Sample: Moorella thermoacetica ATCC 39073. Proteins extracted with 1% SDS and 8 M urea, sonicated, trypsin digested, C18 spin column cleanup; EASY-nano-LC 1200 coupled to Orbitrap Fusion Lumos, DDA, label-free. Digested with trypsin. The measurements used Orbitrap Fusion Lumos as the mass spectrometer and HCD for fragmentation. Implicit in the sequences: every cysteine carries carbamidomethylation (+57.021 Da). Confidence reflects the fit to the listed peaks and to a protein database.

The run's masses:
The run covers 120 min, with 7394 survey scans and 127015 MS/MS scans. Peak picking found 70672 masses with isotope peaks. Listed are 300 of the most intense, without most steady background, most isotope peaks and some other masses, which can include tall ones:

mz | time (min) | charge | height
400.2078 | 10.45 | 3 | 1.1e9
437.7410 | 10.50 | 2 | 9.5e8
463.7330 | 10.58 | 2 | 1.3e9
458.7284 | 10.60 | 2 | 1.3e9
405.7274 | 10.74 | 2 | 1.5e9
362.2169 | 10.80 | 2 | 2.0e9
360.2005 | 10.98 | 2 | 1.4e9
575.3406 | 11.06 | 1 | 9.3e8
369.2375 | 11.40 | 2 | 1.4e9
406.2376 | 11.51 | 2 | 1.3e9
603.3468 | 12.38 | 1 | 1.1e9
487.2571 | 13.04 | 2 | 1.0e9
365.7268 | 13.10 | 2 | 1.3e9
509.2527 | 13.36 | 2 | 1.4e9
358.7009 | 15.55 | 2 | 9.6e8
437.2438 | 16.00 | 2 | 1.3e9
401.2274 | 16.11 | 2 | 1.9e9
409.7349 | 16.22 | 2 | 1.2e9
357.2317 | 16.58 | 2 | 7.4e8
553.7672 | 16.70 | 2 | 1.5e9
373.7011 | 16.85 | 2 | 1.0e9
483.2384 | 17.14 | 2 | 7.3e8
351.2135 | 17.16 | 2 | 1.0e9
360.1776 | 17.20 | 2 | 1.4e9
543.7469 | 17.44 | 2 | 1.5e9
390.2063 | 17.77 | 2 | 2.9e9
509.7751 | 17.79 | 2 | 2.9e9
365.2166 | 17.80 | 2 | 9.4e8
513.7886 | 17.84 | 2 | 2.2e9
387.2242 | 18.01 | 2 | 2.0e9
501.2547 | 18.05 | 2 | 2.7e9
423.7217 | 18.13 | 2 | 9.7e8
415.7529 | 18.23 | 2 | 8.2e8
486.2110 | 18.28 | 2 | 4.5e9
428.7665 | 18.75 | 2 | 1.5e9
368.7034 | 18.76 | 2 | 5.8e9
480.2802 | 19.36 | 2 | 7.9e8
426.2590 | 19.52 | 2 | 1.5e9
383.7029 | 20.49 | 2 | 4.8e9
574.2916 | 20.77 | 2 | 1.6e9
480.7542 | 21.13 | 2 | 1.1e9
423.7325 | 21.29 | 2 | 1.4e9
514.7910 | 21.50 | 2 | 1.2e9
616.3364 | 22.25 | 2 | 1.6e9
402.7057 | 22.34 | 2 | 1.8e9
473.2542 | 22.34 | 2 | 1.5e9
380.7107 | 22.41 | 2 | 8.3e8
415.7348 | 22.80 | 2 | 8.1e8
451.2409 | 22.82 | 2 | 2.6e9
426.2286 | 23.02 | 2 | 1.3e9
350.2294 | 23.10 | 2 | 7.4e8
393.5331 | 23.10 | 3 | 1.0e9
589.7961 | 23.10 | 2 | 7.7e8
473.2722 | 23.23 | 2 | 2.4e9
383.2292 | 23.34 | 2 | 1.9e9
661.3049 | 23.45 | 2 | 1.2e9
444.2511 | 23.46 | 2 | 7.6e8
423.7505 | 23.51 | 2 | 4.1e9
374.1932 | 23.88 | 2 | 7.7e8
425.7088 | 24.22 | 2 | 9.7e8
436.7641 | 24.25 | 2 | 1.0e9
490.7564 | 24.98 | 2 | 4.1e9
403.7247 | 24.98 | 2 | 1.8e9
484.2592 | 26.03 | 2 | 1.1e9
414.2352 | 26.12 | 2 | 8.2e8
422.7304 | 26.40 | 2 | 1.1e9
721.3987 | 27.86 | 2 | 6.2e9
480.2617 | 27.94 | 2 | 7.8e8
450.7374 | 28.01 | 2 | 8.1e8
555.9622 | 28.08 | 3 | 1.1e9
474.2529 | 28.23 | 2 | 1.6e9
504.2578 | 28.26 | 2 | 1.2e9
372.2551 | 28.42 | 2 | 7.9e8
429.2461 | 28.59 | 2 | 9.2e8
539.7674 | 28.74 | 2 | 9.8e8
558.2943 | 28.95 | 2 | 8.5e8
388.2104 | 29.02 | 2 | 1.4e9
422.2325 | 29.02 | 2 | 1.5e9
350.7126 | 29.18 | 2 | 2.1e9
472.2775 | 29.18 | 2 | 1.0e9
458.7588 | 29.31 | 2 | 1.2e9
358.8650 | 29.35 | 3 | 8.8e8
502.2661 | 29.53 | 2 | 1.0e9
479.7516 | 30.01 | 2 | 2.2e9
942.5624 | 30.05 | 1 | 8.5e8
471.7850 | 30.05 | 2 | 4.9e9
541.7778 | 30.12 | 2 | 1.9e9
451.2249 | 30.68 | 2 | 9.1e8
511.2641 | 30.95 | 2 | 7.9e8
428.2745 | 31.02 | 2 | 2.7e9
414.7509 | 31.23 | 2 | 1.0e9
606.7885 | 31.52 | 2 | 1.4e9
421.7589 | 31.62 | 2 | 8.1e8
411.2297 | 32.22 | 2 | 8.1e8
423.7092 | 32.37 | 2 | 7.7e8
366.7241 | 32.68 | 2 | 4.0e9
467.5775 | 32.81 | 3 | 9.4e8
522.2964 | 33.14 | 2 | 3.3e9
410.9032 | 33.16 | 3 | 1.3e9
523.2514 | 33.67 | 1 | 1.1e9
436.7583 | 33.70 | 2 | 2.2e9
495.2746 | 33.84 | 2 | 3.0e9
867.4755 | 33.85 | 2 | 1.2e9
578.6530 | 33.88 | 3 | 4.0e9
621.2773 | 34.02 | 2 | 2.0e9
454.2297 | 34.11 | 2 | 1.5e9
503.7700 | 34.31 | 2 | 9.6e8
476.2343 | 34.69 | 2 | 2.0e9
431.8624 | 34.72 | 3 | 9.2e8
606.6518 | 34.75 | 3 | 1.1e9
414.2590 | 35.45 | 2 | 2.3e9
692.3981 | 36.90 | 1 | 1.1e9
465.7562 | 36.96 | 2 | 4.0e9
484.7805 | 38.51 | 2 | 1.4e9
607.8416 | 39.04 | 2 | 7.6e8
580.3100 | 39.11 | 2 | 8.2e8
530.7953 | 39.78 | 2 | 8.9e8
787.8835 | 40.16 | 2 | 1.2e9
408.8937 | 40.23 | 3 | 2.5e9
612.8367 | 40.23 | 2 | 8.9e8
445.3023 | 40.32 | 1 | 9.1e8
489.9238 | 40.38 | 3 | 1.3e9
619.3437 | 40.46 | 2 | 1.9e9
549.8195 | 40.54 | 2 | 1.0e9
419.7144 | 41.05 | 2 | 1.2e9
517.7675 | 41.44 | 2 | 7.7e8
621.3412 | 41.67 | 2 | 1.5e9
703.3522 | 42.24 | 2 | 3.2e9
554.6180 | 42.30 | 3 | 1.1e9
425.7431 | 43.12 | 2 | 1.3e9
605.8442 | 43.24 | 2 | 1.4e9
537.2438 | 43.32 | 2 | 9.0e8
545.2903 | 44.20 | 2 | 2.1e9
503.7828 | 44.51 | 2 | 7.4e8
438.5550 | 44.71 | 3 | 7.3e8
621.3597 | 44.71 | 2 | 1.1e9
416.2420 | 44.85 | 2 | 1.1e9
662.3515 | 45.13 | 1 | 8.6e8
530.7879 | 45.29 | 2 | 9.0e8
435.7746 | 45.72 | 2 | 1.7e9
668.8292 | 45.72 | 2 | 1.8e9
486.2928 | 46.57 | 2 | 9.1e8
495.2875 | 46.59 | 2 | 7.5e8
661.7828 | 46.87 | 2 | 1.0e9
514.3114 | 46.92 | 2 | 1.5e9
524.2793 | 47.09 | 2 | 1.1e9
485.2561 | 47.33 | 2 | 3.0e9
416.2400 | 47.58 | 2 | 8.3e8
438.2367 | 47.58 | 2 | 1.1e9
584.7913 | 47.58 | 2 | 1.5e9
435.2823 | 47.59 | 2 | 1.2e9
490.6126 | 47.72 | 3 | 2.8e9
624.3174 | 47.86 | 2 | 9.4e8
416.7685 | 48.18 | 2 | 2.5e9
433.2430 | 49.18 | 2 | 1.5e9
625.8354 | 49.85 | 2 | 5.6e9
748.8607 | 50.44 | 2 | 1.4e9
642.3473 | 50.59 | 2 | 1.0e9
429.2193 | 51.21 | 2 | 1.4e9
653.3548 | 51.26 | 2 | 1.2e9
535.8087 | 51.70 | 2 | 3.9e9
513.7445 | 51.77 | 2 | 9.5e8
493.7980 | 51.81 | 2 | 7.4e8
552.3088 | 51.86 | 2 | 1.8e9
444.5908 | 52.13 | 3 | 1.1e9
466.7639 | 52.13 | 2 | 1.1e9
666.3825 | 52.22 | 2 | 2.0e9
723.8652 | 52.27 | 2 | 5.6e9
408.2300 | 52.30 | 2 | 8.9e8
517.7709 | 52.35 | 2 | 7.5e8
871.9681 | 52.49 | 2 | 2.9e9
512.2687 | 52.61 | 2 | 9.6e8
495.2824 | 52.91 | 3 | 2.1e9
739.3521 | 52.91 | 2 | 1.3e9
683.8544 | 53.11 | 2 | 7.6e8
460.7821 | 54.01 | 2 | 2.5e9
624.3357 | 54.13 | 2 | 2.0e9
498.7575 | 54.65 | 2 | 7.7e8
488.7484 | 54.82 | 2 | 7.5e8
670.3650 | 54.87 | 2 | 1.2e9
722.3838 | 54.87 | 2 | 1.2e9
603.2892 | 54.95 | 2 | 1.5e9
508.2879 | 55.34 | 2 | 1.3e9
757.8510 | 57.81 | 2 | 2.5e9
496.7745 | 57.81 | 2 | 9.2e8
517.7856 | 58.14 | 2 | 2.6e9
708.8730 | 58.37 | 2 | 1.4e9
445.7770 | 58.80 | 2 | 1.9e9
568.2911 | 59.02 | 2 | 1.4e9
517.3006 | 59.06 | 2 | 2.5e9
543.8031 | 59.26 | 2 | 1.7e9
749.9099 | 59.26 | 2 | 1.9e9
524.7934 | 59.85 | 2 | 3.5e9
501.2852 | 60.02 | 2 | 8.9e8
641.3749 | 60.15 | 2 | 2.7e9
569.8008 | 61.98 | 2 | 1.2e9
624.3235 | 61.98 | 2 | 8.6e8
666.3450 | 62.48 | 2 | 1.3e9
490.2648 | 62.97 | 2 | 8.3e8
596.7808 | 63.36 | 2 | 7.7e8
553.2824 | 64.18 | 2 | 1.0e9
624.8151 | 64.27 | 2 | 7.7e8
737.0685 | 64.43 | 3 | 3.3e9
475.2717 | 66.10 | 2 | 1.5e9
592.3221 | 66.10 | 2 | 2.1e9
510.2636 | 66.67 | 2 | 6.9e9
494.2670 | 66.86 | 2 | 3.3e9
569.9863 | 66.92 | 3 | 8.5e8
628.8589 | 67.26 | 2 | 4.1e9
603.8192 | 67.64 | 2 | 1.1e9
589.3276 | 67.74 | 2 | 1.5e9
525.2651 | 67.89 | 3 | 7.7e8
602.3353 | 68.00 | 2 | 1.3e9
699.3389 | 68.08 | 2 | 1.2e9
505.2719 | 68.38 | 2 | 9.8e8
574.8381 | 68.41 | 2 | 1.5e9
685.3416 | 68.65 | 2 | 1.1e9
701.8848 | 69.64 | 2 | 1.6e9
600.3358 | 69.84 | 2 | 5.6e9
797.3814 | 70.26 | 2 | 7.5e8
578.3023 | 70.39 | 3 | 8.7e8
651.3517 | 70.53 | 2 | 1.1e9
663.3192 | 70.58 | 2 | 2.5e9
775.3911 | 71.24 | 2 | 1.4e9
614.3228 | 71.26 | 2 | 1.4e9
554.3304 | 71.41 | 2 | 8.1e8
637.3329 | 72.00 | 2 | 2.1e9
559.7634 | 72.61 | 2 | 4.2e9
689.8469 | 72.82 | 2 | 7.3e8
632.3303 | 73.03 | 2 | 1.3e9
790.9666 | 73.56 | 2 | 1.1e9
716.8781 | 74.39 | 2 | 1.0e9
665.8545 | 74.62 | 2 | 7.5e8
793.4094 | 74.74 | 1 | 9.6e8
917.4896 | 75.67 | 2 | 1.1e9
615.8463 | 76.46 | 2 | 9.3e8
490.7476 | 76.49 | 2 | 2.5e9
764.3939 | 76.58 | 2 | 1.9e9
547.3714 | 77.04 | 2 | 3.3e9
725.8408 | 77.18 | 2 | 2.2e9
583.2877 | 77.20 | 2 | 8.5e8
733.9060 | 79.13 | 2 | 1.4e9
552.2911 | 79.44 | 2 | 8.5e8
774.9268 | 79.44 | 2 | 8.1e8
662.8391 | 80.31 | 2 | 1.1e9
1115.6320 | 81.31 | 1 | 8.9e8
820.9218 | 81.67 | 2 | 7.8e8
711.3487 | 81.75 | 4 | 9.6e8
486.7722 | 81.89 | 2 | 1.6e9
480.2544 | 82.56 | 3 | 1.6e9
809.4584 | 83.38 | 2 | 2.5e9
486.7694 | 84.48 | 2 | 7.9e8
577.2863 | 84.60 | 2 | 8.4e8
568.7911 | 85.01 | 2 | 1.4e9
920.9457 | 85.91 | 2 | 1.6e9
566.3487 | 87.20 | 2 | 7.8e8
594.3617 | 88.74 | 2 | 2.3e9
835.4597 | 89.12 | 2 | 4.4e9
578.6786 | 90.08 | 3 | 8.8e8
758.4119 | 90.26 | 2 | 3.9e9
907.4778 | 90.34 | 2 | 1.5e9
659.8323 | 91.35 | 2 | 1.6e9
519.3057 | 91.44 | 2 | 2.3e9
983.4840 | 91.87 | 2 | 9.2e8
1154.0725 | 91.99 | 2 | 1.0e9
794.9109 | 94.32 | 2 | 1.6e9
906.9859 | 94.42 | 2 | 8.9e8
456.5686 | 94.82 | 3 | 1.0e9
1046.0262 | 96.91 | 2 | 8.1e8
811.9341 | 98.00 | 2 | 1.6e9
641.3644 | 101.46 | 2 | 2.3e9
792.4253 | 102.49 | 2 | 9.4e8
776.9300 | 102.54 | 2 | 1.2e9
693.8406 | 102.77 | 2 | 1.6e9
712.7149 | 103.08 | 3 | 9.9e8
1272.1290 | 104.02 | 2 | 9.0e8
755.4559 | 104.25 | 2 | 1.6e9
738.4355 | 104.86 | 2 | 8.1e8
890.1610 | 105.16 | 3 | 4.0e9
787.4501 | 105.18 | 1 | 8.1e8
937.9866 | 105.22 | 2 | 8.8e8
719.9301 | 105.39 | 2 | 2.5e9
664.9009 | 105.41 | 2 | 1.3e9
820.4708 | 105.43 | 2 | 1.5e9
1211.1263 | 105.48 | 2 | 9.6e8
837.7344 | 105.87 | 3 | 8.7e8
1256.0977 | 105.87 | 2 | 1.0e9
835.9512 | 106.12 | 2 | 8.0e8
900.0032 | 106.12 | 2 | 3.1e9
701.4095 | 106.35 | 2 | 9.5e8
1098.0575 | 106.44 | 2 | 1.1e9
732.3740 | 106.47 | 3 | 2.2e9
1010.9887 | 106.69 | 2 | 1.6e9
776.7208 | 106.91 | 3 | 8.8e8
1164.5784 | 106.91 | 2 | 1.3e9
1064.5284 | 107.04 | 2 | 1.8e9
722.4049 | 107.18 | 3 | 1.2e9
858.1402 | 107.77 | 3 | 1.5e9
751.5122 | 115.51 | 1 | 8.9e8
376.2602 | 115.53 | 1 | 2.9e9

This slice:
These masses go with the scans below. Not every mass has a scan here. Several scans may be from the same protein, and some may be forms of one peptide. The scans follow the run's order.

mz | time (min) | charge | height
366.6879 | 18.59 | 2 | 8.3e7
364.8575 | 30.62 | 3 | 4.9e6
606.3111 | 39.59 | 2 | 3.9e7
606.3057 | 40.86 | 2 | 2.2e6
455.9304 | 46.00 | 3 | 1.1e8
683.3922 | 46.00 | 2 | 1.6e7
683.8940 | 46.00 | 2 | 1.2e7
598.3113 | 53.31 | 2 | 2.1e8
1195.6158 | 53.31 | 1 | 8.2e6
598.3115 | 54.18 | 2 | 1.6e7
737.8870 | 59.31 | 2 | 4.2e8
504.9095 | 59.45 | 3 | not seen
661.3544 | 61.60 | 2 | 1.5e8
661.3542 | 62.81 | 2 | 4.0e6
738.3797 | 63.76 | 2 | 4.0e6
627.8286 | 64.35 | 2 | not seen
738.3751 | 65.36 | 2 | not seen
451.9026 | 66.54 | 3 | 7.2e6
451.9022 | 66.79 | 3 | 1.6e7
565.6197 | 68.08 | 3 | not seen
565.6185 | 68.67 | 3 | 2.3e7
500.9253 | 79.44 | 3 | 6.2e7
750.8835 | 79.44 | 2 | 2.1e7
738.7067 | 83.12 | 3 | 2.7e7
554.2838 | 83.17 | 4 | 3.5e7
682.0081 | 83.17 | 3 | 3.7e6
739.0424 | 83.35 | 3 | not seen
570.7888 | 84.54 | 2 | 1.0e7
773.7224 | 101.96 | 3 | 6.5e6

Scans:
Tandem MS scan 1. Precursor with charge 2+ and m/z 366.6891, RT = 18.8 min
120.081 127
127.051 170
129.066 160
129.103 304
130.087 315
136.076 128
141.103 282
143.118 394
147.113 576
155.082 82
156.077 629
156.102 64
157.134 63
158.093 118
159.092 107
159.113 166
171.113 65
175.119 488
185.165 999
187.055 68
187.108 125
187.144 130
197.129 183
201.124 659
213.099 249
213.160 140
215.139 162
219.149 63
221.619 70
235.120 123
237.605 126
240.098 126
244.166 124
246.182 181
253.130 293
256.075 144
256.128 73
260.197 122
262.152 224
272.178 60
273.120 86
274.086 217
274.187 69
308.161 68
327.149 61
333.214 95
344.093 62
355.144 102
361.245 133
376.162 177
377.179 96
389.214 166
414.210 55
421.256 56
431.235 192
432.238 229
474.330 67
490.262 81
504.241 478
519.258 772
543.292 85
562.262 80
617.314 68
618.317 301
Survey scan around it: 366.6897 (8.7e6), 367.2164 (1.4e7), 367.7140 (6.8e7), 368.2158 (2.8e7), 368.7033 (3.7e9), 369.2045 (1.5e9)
Peak labels:
156.077: y1 +H
213.099: y2 +G
376.162: y3 +Y
562.262: y5 +SV
171.113: b2 +AV
143.118: a2
136.076: Imm-Y
Interpretation: AVSVYGH, 0.50

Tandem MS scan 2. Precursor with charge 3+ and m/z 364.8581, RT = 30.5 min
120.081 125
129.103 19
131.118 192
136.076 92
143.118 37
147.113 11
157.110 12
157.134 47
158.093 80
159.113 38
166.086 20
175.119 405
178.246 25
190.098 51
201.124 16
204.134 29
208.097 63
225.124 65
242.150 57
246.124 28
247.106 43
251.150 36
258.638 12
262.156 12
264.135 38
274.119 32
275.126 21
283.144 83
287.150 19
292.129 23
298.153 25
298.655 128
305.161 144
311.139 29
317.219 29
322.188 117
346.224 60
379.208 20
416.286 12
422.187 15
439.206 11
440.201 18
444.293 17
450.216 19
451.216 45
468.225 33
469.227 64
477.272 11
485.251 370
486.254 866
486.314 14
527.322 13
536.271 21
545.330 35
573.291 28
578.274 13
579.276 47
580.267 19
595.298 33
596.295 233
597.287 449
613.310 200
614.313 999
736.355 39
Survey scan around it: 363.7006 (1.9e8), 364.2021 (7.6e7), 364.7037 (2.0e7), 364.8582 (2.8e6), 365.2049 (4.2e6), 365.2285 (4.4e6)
Peak labels:
175.119: y1 +R
379.208: y3 +FG
258.638: y4++ +H
573.291: y5 +G
287.150: y5++
736.355: y6 +Y
157.110: y1-H2O
158.093: y1-NH3
143.118: a2
120.081: Imm-F
136.076: Imm-Y
Interpretation: AVSVYGHFGR, 0.45

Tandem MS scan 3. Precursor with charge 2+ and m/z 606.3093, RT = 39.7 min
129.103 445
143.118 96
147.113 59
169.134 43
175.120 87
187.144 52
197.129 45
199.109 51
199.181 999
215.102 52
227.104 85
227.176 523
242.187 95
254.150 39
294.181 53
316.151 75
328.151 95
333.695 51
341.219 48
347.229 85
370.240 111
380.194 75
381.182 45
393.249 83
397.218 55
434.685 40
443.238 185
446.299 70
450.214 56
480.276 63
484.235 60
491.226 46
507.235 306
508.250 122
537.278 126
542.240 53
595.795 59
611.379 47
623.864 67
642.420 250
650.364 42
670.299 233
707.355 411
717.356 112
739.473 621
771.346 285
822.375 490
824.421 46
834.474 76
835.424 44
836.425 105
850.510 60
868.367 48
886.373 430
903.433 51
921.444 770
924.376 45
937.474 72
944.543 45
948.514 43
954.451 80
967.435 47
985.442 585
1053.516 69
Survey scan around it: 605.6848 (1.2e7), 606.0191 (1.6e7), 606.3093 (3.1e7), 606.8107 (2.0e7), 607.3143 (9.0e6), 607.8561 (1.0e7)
Peak labels:
175.120: y1 +R
450.214: y4 +GM(ox)A
507.235: y5 +G
670.299: y6 +Y
771.346: y7 +T
886.373: y8 +D
985.442: y9 +V
227.176: b2 +LI
443.238: y5-CH4SO
822.375: y8-CH4SO
868.367: y8-H2O
434.685: y8-H2O++
921.444: y9-CH4SO
967.435: y9-H2O
199.181: a2
316.151: int. VDT
Interpretation: LIVDTYGGM(ox)AR, 0.99
Likely interfering peptide: LKPETPPANQPPVVSLK [z=3] - y1 147.113, b2 242.187, y3 347.229, y4 446.299, y6 642.420, y7 739.473, b8 834.474, b9 948.514

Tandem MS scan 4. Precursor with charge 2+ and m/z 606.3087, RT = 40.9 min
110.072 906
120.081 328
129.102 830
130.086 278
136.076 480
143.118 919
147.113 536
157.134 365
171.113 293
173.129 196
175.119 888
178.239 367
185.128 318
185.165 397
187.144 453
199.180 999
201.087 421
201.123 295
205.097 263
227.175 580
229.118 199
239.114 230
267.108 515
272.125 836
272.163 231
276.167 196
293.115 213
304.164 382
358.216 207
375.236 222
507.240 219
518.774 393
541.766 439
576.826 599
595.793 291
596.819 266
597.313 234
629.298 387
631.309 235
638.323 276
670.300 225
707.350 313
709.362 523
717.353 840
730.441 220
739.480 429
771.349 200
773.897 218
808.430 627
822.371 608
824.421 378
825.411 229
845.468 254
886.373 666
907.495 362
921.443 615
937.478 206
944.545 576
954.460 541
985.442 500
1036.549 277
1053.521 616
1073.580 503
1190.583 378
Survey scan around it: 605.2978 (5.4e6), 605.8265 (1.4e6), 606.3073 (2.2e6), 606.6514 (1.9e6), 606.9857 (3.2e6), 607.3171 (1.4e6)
The same precursor as scan 3. Shared peaks include that scan's b2, y1, y5, y6, y7, y8 and y9.
Peak labels:
175.119: y1 +R
507.240: y5
670.300: y6 +Y
771.349: y7 +T
886.373: y8 +D
985.442: y9 +V
227.175: b2 +LI
707.350: y7-CH4SO
822.371: y8-CH4SO
921.443: y9-CH4SO
199.180: a2
597.313: parent-H2O++
136.076: Imm-Y
Interpretation: LIVDTYGGM(ox)AR, 0.99
Likely interfering peptide: GITIATAHVEYETEKR [z=3] - b2 171.113, b3 272.163, y6 825.411, y7 954.460, y8 1053.521, y9 1190.583

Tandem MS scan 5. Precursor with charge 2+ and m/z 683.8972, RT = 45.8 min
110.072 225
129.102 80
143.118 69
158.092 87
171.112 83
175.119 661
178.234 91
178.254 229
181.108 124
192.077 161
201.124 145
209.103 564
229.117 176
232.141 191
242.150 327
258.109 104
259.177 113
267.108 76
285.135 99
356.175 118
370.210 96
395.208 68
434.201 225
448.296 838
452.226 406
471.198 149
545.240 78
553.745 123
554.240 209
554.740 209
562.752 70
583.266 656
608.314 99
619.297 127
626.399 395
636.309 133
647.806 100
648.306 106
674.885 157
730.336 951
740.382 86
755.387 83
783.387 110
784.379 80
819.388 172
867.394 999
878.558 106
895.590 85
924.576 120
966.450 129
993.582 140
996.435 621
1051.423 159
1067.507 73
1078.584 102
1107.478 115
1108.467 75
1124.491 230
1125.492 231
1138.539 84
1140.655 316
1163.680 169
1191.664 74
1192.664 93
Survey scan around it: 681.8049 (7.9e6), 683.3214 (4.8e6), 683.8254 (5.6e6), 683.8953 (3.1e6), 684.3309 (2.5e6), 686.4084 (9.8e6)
Peak labels:
175.119: y1 +R
626.399: y6
895.590: y8 +LR
448.296: y8++
209.103: b2 +AH
356.175: b3 +F
471.198: b4 +D
740.382: b6 +LR
1078.584: b10
1191.664: b11 +I
158.092: y1-NH3
878.558: y8-NH3
993.582: y9-NH3
1140.655: y10-NH3
181.108: a2
674.885: parent-NH3++
242.150: int. GAI
110.072: Imm-H
1192.664: b11 isotope
Interpretation: AHFDLRPGAIIR at M+1, 0.99

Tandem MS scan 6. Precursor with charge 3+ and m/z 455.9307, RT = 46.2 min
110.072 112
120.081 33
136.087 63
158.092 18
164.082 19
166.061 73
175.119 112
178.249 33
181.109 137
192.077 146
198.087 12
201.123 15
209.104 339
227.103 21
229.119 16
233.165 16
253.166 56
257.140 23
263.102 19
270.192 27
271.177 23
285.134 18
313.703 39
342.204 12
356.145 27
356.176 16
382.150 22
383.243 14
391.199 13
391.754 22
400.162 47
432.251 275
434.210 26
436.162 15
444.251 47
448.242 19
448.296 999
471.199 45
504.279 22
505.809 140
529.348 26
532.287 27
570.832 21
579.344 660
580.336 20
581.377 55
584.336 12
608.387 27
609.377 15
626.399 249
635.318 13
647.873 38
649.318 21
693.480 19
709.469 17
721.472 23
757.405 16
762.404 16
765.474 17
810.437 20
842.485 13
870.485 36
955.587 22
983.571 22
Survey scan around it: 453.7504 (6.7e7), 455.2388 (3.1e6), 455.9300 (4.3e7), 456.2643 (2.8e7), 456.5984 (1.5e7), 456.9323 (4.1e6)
Peak labels:
175.119: y1 +R
529.348: y5
626.399: y6 +P
313.703: y6++
391.754: y7++ +R
448.296: y8++ +L
505.809: y9++ +D
579.344: y10++ +F
647.873: y11++ +H
432.251: y11+++
209.104: b2 +AH
356.176: b3 +F
471.199: b4 +D
158.092: y1-NH3
270.192: y2-H2O
271.177: y2-NH3
609.377: y6-NH3
765.474: y7-NH3
383.243: y7-NH3++
570.832: y10-NH3++
181.109: a2
201.123: int. DL-CO
229.119: int. DL
257.140: int. HF-CO
263.102: int. FD
285.134: int. HF
400.162: int. HFD
532.287: int. FDLR
110.072: Imm-H
120.081: Imm-F
Interpretation: AHFDLRPGAIIR, 0.99

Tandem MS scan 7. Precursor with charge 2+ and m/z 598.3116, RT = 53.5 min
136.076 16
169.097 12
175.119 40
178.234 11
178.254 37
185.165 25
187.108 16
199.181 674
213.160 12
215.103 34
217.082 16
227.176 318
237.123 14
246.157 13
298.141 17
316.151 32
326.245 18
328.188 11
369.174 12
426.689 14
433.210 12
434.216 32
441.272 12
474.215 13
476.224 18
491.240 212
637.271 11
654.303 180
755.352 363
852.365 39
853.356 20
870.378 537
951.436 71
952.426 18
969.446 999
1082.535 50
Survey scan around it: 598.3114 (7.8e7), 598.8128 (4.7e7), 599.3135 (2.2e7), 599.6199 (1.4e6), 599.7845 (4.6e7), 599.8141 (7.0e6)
Compared with scan 4, the neutral mass is about 15.99 Da lighter. The peaks in common include that scan's b2 and y1. Moved by the same mass: that scan's y5 to 491.240, y6 to 654.303, y7 to 755.352, y8 to 870.378, y9 to 969.446.
Peak labels:
175.119: y1 +R
246.157: y2 +A
434.216: y4 +GM
491.240: y5 +G
654.303: y6 +Y
755.352: y7 +T
870.378: y8 +D
969.446: y9 +V
1082.535: y10 +I
227.176: b2 +LI
326.245: b3 +V
441.272: b4 +D
474.215: y5-NH3
637.271: y6-NH3
369.174: y7-H2O++
852.365: y8-H2O
853.356: y8-NH3
426.689: y8-H2O++
951.436: y9-H2O
952.426: y9-NH3
476.224: y9-H2O++
199.181: a2
185.165: int. IV-CO
187.108: int. VD-CO
213.160: int. IV
215.103: int. VD
217.082: int. DT
298.141: int. VDT-H2O
316.151: int. VDT
328.188: int. IVD
136.076: Imm-Y
Interpretation: LIVDTYGGMAR, 0.99

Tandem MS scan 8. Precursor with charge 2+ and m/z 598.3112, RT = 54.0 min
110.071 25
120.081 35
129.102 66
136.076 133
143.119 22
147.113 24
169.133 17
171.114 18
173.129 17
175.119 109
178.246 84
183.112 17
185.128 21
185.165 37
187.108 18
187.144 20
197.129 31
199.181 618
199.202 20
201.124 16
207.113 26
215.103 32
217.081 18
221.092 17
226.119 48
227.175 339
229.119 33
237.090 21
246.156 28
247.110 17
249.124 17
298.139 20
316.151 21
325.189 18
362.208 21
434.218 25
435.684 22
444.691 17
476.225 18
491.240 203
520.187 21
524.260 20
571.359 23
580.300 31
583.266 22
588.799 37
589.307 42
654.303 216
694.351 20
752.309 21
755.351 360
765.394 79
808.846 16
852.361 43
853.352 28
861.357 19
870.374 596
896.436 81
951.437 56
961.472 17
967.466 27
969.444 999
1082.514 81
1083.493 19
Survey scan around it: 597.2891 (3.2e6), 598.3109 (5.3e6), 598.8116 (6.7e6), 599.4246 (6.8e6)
The same precursor as scan 7 and at about the same time. Recurring here: scan 7's y1, y2, y4, y5, y6, y7, y8 and y9.
Peak labels:
175.119: y1 +R
246.156: y2 +A
434.218: y4 +GM
491.240: y5 +G
654.303: y6 +Y
755.351: y7 +T
870.374: y8 +D
969.444: y9 +V
227.175: b2 +LI
852.361: y8-H2O
853.352: y8-NH3
951.437: y9-H2O
476.225: y9-H2O++
199.181: a2
589.307: parent-H2O++
187.108: int. VD-CO
215.103: int. VD
217.081: int. DT
221.092: int. YG
298.139: int. VDT-H2O
316.151: int. VDT
136.076: Imm-Y
Interpretation: LIVDTYGGMAR, 0.99

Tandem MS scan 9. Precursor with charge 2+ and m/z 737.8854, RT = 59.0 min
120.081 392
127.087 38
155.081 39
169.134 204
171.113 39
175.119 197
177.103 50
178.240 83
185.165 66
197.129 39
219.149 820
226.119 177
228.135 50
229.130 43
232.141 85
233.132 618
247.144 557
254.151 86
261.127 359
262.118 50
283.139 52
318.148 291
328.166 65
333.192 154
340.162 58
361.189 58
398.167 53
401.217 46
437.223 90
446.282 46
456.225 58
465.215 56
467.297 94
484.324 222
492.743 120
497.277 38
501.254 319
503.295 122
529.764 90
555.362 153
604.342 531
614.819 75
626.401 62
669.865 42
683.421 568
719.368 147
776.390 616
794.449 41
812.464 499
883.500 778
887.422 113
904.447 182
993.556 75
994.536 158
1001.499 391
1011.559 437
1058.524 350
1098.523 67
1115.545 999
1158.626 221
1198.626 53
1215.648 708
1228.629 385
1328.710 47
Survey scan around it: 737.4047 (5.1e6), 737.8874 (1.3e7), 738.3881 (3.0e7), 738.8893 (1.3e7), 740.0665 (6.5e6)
Peak labels:
175.119: y1 +R
232.141: y2 +G
333.192: y3 +T
503.295: y5 +GL
604.342: y6 +T
719.368: y7 +D
776.390: y8 +G
904.447: y9 +Q
1001.499: y10 +P
501.254: y10++
1058.524: y11 +G
529.764: y11++
1115.545: y12 +G
1228.629: y13 +I
614.819: y13++
247.144: b2 +FV
887.422: y9-NH3
492.743: y10-NH3++
1098.523: y12-NH3
219.149: a2
127.087: int. GP-CO
155.081: int. GP
171.113: int. IG
226.119: int. PQ
228.135: int. IGG
283.139: int. GPQ
340.162: int. GGPQ
398.167: int. PQGD
120.081: Imm-F
Interpretation: FVIGGPQGDTGLTGR, 0.99
Likely interfering peptide: M(ox)IGFQAEGAAPIVR [z=2] - b2 261.127, b3 318.148, b4 465.215, y4 484.324, y5 555.362, y6 626.401, y7 683.421, y8 812.464, y9 883.500, y10 1011.559, y11 1158.626, y12 1215.648

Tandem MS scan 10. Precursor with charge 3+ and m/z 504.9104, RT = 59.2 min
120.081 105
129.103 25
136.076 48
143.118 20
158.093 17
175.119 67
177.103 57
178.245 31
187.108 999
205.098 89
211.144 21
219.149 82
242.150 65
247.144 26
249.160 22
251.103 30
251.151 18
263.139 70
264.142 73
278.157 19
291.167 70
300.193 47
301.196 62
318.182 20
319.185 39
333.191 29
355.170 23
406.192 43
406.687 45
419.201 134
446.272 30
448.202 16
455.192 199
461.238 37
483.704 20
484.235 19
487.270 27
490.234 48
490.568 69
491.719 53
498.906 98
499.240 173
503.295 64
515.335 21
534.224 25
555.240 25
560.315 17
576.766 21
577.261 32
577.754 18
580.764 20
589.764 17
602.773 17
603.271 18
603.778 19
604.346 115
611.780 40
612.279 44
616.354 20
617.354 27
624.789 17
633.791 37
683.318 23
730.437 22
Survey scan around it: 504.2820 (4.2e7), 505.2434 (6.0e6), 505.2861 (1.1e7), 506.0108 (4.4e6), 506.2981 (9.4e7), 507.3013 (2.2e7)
Relative to scan 9, this peptide measures about 37.95 Da heavier. Recurring here: that scan's b2, y1, y3, y5 and y6. Moved by the same mass, divided by the ion's charge: that scan's y13++ to 633.791.
Peak labels:
175.119: y1 +R
333.191: y3 +TG
446.272: y4 +L
503.295: y5 +G
604.346: y6 +T
633.791: y13++
683.318: y14++ +V
247.144: b2 +FV
158.093: y1-NH3
624.789: y13-H2O++
219.149: a2
498.906: parent-H2O+++
499.240: parent-NH3+++
120.081: Imm-F
Interpretation: FVIGGPQGDTGLTGR and a calcium ion in place of two protons (+37.947 Da), position not fixed by the fragments, 0.75

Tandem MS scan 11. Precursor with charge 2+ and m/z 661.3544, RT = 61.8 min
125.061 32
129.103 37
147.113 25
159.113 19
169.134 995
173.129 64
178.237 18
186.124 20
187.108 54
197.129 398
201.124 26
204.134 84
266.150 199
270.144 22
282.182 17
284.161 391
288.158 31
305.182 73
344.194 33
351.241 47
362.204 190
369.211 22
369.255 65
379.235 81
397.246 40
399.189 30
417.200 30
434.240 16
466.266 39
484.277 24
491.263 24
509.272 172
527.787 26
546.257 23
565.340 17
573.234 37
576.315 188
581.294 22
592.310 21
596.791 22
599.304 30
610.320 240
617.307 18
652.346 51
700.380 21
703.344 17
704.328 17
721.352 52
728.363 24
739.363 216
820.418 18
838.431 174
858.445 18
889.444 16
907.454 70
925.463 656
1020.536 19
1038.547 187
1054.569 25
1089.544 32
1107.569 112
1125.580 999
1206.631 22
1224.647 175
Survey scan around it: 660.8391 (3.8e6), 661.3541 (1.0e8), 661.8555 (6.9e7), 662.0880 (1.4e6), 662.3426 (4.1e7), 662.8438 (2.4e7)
Peak labels:
147.113: y1 +K
204.134: y2 +G
305.182: y3 +T
362.204: y4 +G
509.272: y5 +F
610.320: y6 +T
739.363: y7 +E
838.431: y8 +V
925.463: y9 +S
1038.547: y10 +I
1125.580: y11 +S
1224.647: y12 +V
197.129: b2 +PV
284.161: b3 +S
397.246: b4 +I
484.277: b5 +S
129.103: y1-H2O
186.124: y2-H2O
187.108: y2-NH3
288.158: y3-NH3
344.194: y4-H2O
491.263: y5-H2O
592.310: y6-H2O
721.352: y7-H2O
820.418: y8-H2O
907.454: y9-H2O
1020.536: y10-H2O
1107.569: y11-H2O
1206.631: y12-H2O
266.150: b3-H2O
379.235: b4-H2O
466.266: b5-H2O
565.340: b6-H2O
169.134: a2
652.346: parent-H2O++
173.129: int. SI-CO
201.124: int. SI
417.200: int. SVET
Interpretation: PVSISVETFGTGK, 0.99

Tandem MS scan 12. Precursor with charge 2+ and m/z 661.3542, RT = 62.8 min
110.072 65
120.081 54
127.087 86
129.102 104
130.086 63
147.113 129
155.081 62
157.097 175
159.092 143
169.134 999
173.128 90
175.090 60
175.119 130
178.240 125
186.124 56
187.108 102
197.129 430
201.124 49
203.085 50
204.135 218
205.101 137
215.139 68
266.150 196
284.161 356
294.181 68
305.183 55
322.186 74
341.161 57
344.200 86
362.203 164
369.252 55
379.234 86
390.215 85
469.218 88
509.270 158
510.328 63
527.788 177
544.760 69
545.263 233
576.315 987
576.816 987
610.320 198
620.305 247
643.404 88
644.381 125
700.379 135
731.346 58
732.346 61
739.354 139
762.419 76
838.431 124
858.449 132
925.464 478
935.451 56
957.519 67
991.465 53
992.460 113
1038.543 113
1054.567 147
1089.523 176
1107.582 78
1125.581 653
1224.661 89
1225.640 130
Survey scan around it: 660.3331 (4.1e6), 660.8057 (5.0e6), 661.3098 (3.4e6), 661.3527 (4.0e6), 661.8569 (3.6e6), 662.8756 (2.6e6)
Same precursor as scan 11. Recurring here: that scan's y3, y4, y5, y6, y8, y9, y10 and y11.
Peak labels:
147.113: y1 +K
204.135: y2 +G
305.183: y3 +T
362.203: y4 +G
509.270: y5 +F
610.320: y6 +T
838.431: y8 +VE
925.464: y9 +S
1038.543: y10 +I
1125.581: y11 +S
197.129: b2 +PV
284.161: b3 +S
129.102: y1-H2O
130.086: y1-NH3
186.124: y2-H2O
187.108: y2-NH3
266.150: b3-H2O
379.234: b4-H2O
169.134: a2
173.128: int. SI-CO
201.124: int. SI
120.081: Imm-F
Interpretation: PVSISVETFGTGK, 0.99

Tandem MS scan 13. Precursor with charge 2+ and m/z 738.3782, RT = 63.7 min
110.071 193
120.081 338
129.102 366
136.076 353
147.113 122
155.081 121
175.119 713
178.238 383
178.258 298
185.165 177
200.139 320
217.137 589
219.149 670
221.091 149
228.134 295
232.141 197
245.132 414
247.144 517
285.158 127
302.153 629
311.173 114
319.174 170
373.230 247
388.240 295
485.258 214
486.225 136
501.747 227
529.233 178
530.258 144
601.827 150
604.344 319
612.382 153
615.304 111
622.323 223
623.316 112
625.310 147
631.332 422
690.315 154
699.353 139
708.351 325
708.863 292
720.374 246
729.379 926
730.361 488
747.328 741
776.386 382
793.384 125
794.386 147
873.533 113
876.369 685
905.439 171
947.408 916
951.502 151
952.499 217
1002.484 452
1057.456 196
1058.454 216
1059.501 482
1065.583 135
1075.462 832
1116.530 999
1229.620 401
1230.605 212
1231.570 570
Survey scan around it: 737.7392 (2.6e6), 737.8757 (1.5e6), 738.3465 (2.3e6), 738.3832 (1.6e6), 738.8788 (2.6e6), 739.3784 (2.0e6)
Relative to scan 9, this peptide measures about 0.99 Da heavier. Recurring here: that scan's b2, y1, y2, y6 and y8. Moved by the same mass, divided by the ion's charge: scan 9's y9 to 905.439, y10 to 1002.484, y10++ to 501.747, y11 to 1059.501, y11++ to 530.258.
Peak labels:
175.119: y1 +R
232.141: y2 +G
604.344: y6
776.386: y8 +GD
905.439: y9 +Q(deam)
1002.484: y10 +P
501.747: y10++
1059.501: y11 +G
530.258: y11++
1116.530: y12 +G
1229.620: y13 +I
615.304: y13++
247.144: b2 +FV
219.149: a2
729.379: parent-H2O++
228.134: int. IGG
120.081: Imm-F
Interpretation: FVIGGPQ(deam)GDTGLTGR, 0.99

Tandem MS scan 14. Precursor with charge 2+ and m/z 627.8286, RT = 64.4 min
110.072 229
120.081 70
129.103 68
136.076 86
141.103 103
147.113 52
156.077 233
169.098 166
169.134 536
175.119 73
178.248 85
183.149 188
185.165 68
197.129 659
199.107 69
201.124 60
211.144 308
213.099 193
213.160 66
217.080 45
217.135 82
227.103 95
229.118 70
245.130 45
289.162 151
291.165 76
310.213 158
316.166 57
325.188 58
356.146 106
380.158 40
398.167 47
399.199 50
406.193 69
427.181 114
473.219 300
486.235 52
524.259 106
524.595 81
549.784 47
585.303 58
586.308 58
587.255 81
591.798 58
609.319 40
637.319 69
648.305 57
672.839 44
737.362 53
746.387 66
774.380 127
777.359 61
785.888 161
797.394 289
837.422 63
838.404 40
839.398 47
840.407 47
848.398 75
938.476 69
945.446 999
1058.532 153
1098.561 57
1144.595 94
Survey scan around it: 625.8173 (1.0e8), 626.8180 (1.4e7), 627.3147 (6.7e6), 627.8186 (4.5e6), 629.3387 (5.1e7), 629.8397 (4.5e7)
Peak labels:
175.119: y1 +R
289.162: y2 +N
777.359: y6
848.398: y7 +A
945.446: y8 +P
1058.532: y9 +I
197.129: b2 +PV
310.213: b3 +I
169.134: a2
141.103: int. PA-CO
169.098: int. PA
183.149: int. IP-CO
185.165: int. VI-CO
201.124: int. LD-CO
211.144: int. IP
213.160: int. VI
217.135: int. ML-CO
229.118: int. LD
245.130: int. ML
Interpretation: PVIPAEMLDNR, 0.99

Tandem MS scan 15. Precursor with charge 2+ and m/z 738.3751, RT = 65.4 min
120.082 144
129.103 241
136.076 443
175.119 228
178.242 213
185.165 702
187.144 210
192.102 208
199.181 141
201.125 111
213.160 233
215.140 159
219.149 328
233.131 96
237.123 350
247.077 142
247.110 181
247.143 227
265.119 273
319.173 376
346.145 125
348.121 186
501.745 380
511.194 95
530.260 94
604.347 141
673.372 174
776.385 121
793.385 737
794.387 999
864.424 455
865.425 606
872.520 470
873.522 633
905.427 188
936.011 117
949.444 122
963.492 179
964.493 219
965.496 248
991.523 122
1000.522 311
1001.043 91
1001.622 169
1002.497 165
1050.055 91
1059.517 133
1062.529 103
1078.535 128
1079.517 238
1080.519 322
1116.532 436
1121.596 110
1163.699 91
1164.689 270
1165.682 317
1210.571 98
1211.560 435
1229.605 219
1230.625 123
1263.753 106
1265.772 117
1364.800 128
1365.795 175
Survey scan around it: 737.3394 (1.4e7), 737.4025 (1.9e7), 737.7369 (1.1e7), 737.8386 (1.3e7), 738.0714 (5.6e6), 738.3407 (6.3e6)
The same precursor as scan 13, but 2 min later. Shared peaks include that scan's y8, y9, y10, y10++, y11, y11++, y12 and y13.
Peak labels:
175.119: y1 +R
604.347: y6
776.385: y8 +GD
905.427: y9 +Q(deam)
1002.497: y10 +P
501.745: y10++
1059.517: y11 +G
530.260: y11++
1116.532: y12 +G
1229.605: y13 +I
247.143: b2 +FV
219.149: a2
120.082: Imm-F
Interpretation: FVIGGPQ(deam)GDTGLTGR, 0.99

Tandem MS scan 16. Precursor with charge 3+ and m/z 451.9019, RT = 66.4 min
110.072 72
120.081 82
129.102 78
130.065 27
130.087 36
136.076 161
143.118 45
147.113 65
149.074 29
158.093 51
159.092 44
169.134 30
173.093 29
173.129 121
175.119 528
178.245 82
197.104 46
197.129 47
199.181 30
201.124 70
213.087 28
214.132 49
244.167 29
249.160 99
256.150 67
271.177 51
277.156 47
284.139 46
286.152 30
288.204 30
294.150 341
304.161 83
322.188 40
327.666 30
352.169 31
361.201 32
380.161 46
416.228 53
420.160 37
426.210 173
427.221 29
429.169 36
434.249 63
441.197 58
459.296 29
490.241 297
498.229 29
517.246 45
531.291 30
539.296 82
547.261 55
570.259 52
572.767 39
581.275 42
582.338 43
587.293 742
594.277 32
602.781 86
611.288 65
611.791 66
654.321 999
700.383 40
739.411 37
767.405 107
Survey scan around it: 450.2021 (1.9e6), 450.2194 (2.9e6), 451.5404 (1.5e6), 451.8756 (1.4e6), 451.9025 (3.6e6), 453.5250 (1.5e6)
Peak labels:
175.119: y1 +R
304.161: y2 +E
490.241: y3 +W
587.293: y4 +P
294.150: y4++
700.383: y5 +L
214.132: b2 +GR
426.210: b4 +PD
539.296: b5 +L
654.321: b6 +D
327.666: b6++
767.405: b7 +L
158.093: y1-NH3
286.152: y2-H2O
570.259: y4-NH3
197.104: b2-NH3
739.411: a7
213.087: int. PD
284.139: int. PW
441.197: int. PDLD
159.092: Imm-W
Interpretation: GRPDLDLPWER, 0.99

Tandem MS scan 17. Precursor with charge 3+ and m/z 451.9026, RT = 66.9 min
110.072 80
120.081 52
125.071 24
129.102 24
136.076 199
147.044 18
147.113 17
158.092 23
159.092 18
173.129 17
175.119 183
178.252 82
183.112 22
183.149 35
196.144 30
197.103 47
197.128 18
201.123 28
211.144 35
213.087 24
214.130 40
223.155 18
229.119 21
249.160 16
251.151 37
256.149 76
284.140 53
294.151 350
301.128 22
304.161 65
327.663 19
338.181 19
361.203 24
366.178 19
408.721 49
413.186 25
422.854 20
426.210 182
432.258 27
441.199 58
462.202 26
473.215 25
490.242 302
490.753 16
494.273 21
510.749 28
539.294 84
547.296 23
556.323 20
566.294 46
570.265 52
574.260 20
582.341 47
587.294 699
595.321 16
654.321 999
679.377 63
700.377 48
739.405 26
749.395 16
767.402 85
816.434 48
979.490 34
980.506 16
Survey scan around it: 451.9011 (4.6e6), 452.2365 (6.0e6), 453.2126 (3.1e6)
The same precursor as scan 16 and at about the same time. Shared peaks include that scan's b6++, b7, y1, y2, y3, y4, y4++ and y5.
Peak labels:
175.119: y1 +R
304.161: y2 +E
490.242: y3 +W
587.294: y4 +P
294.151: y4++
700.377: y5 +L
214.130: b2 +GR
426.210: b4 +PD
539.294: b5 +L
654.321: b6 +D
327.663: b6++
767.402: b7 +L
158.092: y1-NH3
473.215: y3-NH3
570.265: y4-NH3
197.103: b2-NH3
749.395: b7-H2O
739.405: a7
183.149: int. LP-CO
201.123: int. DL-CO
211.144: int. LP
213.087: int. PD
229.119: int. DL
284.140: int. PW
441.199: int. PDLD
159.092: Imm-W
Interpretation: GRPDLDLPWER, 0.99

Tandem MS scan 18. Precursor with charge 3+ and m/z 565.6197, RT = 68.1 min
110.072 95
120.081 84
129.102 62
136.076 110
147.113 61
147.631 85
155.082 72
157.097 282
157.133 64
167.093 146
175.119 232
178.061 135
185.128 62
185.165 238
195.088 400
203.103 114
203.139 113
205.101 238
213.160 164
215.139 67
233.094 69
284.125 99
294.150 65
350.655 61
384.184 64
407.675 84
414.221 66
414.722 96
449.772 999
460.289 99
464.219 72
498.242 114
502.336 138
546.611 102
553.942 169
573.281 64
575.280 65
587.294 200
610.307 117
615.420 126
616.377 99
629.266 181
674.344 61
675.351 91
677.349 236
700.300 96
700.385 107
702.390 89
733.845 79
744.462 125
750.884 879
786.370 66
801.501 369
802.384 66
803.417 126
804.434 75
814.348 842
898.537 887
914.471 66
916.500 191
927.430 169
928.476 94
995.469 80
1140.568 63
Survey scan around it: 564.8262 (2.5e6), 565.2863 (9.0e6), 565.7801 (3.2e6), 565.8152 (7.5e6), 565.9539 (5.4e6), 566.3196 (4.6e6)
Compared with scan 17, this peptide measures about 341.15 Da heavier. Shared peaks include scan 17's y1, y4, y4++ and y5. Shifted by that mass, divided by the ion's charge: scan 17's b6 to 995.469 (b9 here), b6++ to 498.242 (b9++ here).
Peak labels:
175.119: y1 +R
587.294: y4 +PWE
294.150: y4++
700.385: y5 +L
1140.568: y9
677.349: y11++ +GR
750.884: y12++ +F
546.611: y13+++ +H
195.088: b2 +GH
384.184: b7++
995.469: b9 +LD
498.242: b9++
167.093: a2
110.072: Imm-H
120.081: Imm-F
Interpretation: GHFGRPDLDLPWER, 0.99

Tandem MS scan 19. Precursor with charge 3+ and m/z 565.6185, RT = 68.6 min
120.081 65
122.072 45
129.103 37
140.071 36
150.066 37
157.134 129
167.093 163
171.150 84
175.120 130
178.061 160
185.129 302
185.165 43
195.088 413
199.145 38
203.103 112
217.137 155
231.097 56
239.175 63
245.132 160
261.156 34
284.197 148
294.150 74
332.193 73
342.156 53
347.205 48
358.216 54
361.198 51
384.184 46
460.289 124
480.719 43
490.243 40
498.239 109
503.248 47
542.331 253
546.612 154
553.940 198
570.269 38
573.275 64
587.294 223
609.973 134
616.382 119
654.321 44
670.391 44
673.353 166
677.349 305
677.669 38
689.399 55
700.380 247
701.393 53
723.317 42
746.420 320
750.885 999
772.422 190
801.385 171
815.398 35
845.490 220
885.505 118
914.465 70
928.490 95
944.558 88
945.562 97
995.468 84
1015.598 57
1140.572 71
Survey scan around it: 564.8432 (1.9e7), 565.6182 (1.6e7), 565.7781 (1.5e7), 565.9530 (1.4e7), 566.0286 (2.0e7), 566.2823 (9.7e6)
The same precursor as scan 18. Recurring here: scan 18's y1, y4, y4++, y5, y9, y11++, y12++ and y13+++.
Peak labels:
175.120: y1 +R
490.243: y3 +WE
587.294: y4 +P
294.150: y4++
700.380: y5 +L
815.398: y6 +D
928.490: y7 +L
1140.572: y9 +PD
677.349: y11++ +GR
750.885: y12++ +F
546.612: y13+++ +H
195.088: b2 +GH
342.156: b3 +F
384.184: b7++
995.468: b9 +LD
498.239: b9++
570.269: y4-NH3
167.093: a2
361.198: int. FGR
120.081: Imm-F
Interpretation: GHFGRPDLDLPWER, 0.99

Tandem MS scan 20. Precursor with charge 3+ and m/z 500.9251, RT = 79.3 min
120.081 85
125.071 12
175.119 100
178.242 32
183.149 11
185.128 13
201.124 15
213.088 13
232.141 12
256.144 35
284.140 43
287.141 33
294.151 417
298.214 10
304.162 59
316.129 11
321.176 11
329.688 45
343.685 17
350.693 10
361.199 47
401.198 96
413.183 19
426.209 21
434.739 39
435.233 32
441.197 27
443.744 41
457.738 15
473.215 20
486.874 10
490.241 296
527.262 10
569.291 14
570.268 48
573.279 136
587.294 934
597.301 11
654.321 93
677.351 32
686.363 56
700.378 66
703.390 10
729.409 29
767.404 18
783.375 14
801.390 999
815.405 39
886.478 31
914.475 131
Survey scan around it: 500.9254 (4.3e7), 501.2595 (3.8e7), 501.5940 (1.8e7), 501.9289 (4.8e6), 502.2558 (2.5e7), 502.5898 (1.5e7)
Relative to scan 17, this peptide measures about 147.07 Da heavier. The peaks in common include scan 17's y1, y2, y3, y4, y4++ and y5. Moved by the same mass, divided by the ion's charge: that scan's b2 to 361.199 (b3 here), b4 to 573.279 (b5 here), b5 to 686.363 (b6 here), b6 to 801.390 (b7 here), b6++ to 401.198 (b7++ here).
Peak labels:
175.119: y1 +R
304.162: y2 +E
490.241: y3 +W
587.294: y4 +P
294.151: y4++
700.378: y5 +L
350.693: y5++
815.405: y6 +D
677.351: y11++
361.199: b3 +FGR
573.279: b5 +PD
287.141: b5++
686.363: b6 +L
343.685: b6++
801.390: b7 +D
401.198: b7++
914.475: b8 +L
457.738: b8++
473.215: y3-NH3
570.268: y4-NH3
783.375: b7-H2O
886.478: a8
213.088: int. PD
256.144: int. PW-CO
284.140: int. PW
316.129: int. WE
413.183: int. PWE
426.209: int. GRPD
441.197: int. PDLD
120.081: Imm-F
Interpretation: FGRPDLDLPWER, 0.99

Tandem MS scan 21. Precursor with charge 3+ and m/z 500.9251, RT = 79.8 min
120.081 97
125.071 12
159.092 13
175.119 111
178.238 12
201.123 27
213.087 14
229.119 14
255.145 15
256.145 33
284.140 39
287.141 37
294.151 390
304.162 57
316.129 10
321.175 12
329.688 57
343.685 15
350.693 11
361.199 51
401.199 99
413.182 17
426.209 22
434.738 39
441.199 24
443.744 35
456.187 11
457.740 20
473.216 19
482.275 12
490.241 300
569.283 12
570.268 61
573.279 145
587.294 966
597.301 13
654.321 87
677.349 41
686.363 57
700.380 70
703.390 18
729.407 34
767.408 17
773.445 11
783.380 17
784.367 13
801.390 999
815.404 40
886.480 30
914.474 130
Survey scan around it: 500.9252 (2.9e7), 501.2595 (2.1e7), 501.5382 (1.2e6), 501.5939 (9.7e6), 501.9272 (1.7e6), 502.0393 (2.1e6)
The same precursor as scan 20. Shared peaks include that scan's y2, y3, y4, y4++, y5, y5++, y6 and y11++.
Peak labels:
175.119: y1 +R
304.162: y2 +E
490.241: y3 +W
587.294: y4 +P
294.151: y4++
700.380: y5 +L
350.693: y5++
815.404: y6 +D
677.349: y11++
361.199: b3 +FGR
573.279: b5 +PD
287.141: b5++
686.363: b6 +L
343.685: b6++
801.390: b7 +D
401.199: b7++
914.474: b8 +L
457.740: b8++
473.216: y3-NH3
569.283: y4-H2O
570.268: y4-NH3
783.380: b7-H2O
784.367: b7-NH3
886.480: a8
201.123: int. DL-CO
213.087: int. PD
229.119: int. DL
256.145: int. PW-CO
284.140: int. PW
316.129: int. WE
413.182: int. PWE
426.209: int. GRPD
441.199: int. PDLD
482.275: int. RPDL
120.081: Imm-F
159.092: Imm-W
Interpretation: FGRPDLDLPWER, 0.99

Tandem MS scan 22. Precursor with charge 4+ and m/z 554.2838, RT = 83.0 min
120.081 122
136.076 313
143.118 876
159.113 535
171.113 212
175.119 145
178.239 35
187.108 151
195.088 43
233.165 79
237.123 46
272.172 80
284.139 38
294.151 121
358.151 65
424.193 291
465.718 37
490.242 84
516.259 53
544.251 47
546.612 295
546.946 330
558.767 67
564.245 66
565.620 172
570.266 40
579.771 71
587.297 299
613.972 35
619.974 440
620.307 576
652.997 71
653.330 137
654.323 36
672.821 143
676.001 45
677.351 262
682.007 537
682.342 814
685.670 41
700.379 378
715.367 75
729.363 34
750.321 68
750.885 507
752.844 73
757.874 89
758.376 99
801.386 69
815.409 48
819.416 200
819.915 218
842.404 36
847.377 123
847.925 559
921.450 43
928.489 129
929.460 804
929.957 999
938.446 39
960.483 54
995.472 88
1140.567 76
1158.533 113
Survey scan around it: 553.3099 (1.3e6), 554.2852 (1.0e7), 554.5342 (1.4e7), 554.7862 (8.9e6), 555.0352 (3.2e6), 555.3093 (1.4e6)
Relative to scan 18, this peptide measures about 519.27 Da heavier. The peaks in common include scan 18's y1, y4, y4++, y5, y9, y11++, y12++ and y13+++. Moved by the same mass, divided by the ion's charge: that scan's b9++ to 757.874 (b14++ here).
Peak labels:
175.119: y1 +R
490.242: y3 +WE
587.297: y4 +P
294.151: y4++
700.379: y5 +L
815.409: y6 +D
928.489: y7 +L
1140.567: y9 +PD
677.351: y11++ +GR
750.885: y12++ +F
819.416: y13++ +H
546.612: y13+++
847.925: y14++ +G
565.620: y14+++
929.460: y15++ +Y
619.974: y15+++
652.997: y16+++ +V
682.007: y17+++ +S
171.113: b2 +AV
757.874: b14++
570.266: y4-NH3
143.118: a2
159.113: int. VS-CO
187.108: int. VS
195.088: int. GH
284.139: int. PW
358.151: int. YGH
120.081: Imm-F
136.076: Imm-Y
546.946: y13+++ isotope
620.307: y15+++ isotope
653.330: y16+++ isotope
682.342: y17+++ isotope
758.376: b14++ isotope
819.915: y13++ isotope
929.957: y15++ isotope
Interpretation: AVSVYGHFGRPDLDLPWER, 0.99

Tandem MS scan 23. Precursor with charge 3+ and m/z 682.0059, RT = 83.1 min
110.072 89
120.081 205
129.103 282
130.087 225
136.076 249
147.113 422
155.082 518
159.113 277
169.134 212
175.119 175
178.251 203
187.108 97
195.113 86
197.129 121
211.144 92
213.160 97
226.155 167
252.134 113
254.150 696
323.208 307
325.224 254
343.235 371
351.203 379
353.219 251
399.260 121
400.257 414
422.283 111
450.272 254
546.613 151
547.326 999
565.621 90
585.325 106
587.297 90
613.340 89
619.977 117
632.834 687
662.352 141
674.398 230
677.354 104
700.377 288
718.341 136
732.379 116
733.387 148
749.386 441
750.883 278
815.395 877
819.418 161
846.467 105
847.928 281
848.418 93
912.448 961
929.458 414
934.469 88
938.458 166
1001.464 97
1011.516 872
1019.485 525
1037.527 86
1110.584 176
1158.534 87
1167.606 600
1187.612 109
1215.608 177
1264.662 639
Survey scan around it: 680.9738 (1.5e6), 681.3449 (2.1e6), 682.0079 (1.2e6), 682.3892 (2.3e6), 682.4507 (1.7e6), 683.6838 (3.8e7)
Relative to scan 22, this peptide measures about 170.11 Da lighter. The two peak together, so the shorter may have broken off the longer in the ion source. Recurring here: that scan's y6, y11++, y12++, y13++, y14++, y14+++, y15++ and y15+++.
Peak labels:
175.119: y1 +R
587.297: y4 +PWE
700.377: y5 +L
815.395: y6 +D
677.354: y11++
750.883: y12++ +F
819.418: y13++ +H
847.928: y14++ +G
565.621: y14+++
929.458: y15++ +Y
619.977: y15+++
187.108: b2 +SV
159.113: a2
110.072: Imm-H
120.081: Imm-F
136.076: Imm-Y
Interpretation: SVYGHFGRPDLDLPWER, 0.98

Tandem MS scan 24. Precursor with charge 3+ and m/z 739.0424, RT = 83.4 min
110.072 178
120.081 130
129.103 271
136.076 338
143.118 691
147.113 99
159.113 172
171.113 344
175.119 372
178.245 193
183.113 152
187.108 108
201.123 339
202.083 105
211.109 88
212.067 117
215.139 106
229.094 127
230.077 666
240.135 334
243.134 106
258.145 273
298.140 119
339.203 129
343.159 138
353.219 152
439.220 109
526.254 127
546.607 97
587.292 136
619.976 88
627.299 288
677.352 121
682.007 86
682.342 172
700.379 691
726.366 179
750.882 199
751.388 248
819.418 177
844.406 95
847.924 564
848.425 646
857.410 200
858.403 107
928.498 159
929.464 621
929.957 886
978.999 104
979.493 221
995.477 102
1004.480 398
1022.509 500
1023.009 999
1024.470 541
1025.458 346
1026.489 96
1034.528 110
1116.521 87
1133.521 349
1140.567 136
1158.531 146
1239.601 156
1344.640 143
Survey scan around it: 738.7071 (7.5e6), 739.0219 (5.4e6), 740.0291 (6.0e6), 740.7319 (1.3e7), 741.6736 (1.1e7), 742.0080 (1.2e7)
Peak labels:
175.119: y1 +R
587.292: y4 +PWE
700.379: y5 +L
928.498: y7 +LD
1140.567: y9 +PD
677.352: y11++ +GR
750.882: y12++ +F
819.418: y13++ +H
847.924: y14++ +G
929.464: y15++ +Y
978.999: y16++ +V
1022.509: y17++ +S
682.007: y17+++
171.113: b2 +AV
258.145: b3 +S
1026.489: y8-NH3
240.135: b3-H2O
339.203: b4-H2O
143.118: a2
110.072: Imm-H
120.081: Imm-F
136.076: Imm-Y
682.342: y17+++ isotope
751.388: y12++ isotope
848.425: y14++ isotope
979.493: y16++ isotope
1023.009: y17++ isotope
Interpretation: AVSVYGHFGRPDLDLPWER at M+1, 0.99

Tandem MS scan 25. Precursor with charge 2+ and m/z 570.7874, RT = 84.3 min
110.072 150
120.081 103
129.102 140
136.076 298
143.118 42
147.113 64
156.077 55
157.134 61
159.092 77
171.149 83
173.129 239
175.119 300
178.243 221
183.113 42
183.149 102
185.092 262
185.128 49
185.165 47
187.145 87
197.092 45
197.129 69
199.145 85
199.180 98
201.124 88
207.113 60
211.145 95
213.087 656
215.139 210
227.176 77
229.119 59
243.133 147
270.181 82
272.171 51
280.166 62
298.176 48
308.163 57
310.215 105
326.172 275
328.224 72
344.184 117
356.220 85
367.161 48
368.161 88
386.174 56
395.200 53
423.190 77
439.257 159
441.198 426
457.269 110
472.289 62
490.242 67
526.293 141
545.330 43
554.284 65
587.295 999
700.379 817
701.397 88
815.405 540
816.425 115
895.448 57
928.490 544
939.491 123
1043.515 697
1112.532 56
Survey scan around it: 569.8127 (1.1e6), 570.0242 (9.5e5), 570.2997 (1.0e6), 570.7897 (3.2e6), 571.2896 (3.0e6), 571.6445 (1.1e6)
Against scan 16, this peptide measures about 213.12 Da lighter. Shared peaks include scan 16's y1, y3, y4 and y5. Moved by the same mass: scan 16's b4 to 213.087 (b2 here), b5 to 326.172 (b3 here), b6 to 441.198 (b4 here), b7 to 554.284 (b5 here).
Peak labels:
175.119: y1 +R
490.242: y3 +WE
587.295: y4 +P
700.379: y5 +L
815.405: y6 +D
928.490: y7 +L
1043.515: y8 +D
213.087: b2 +PD
326.172: b3 +L
441.198: b4 +D
554.284: b5 +L
308.163: b3-H2O
423.190: b4-H2O
185.092: a2
298.176: a3
183.149: int. LP-CO
201.124: int. DL-CO
211.145: int. LP
229.119: int. DL
439.257: int. LDLP
159.092: Imm-W
Interpretation: PDLDLPWER, 0.99

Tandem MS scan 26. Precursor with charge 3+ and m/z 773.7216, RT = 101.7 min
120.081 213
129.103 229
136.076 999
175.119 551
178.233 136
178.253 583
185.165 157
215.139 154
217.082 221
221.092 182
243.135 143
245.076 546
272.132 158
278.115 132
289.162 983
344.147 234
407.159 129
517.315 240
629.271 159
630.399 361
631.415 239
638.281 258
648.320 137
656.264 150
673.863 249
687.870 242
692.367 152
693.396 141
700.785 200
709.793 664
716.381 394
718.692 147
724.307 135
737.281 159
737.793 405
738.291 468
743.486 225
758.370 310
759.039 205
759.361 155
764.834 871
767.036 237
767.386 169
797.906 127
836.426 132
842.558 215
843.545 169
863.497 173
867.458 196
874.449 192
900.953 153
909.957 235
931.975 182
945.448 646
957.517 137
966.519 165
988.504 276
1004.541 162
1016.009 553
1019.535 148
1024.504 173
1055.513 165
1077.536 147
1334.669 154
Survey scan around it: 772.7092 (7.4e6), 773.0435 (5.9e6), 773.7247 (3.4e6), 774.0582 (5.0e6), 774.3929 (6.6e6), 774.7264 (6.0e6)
Peak labels: none
Interpretation: no confident match

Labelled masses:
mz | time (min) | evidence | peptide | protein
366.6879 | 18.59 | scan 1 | AVSVYGH (uncertain) | metK, if the peptide is right
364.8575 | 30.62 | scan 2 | AVSVYGHFGR (only a guess) | metK, if the peptide is right
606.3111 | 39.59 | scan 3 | LIVDTYGGM(ox)AR | metK
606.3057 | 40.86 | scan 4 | LIVDTYGGM(ox)AR | metK
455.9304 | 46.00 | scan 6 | AHFDLRPGAIIR | metK
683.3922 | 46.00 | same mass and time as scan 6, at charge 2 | AHFDLRPGAIIR | metK
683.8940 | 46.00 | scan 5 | AHFDLRPGAIIR at M+1 | metK
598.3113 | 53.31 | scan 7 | LIVDTYGGMAR | metK
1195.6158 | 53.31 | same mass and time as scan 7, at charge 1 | LIVDTYGGMAR | metK
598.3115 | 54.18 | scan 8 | LIVDTYGGMAR | metK
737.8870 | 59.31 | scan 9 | FVIGGPQGDTGLTGR | metK
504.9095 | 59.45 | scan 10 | FVIGGPQGDTGLTGR plus a calcium ion in place of two protons (+37.947 Da), site not determined (uncertain) | metK, if the peptide is right
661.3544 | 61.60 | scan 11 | PVSISVETFGTGK | metK
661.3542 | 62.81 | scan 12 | PVSISVETFGTGK | metK
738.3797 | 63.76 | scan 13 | FVIGGPQ(deam)GDTGLTGR | metK
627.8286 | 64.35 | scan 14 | PVIPAEMLDNR | metK
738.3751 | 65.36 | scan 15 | FVIGGPQ(deam)GDTGLTGR | metK
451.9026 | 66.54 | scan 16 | GRPDLDLPWER | metK
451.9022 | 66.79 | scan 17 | GRPDLDLPWER | metK
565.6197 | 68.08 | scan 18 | GHFGRPDLDLPWER | metK
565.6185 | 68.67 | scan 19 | GHFGRPDLDLPWER | metK
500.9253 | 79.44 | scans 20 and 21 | FGRPDLDLPWER | metK
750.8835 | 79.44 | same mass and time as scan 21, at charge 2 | FGRPDLDLPWER | metK
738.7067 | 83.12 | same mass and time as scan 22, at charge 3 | AVSVYGHFGRPDLDLPWER | metK
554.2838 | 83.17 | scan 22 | AVSVYGHFGRPDLDLPWER | metK
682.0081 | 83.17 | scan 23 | SVYGHFGRPDLDLPWER | metK
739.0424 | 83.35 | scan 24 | AVSVYGHFGRPDLDLPWER at M+1 | metK
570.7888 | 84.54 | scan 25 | PDLDLPWER | metK
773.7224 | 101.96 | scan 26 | unknown | -

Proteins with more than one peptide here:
- Scans 3, 4, 5, 6, 7, 8, 9, 11, 12, 13, 14, 15, 16, 17, 18, 19, 20, 21, 22, 23, 24 and 25: 11 peptides of S-adenosylmethionine synthase (metK, Q2RK28). These scans cover residues 220-230, 241-255, 257-267, 318-330, 342-353 and 364-382 of its 395 residues. Scans 1, 2 and 10 may belong here too.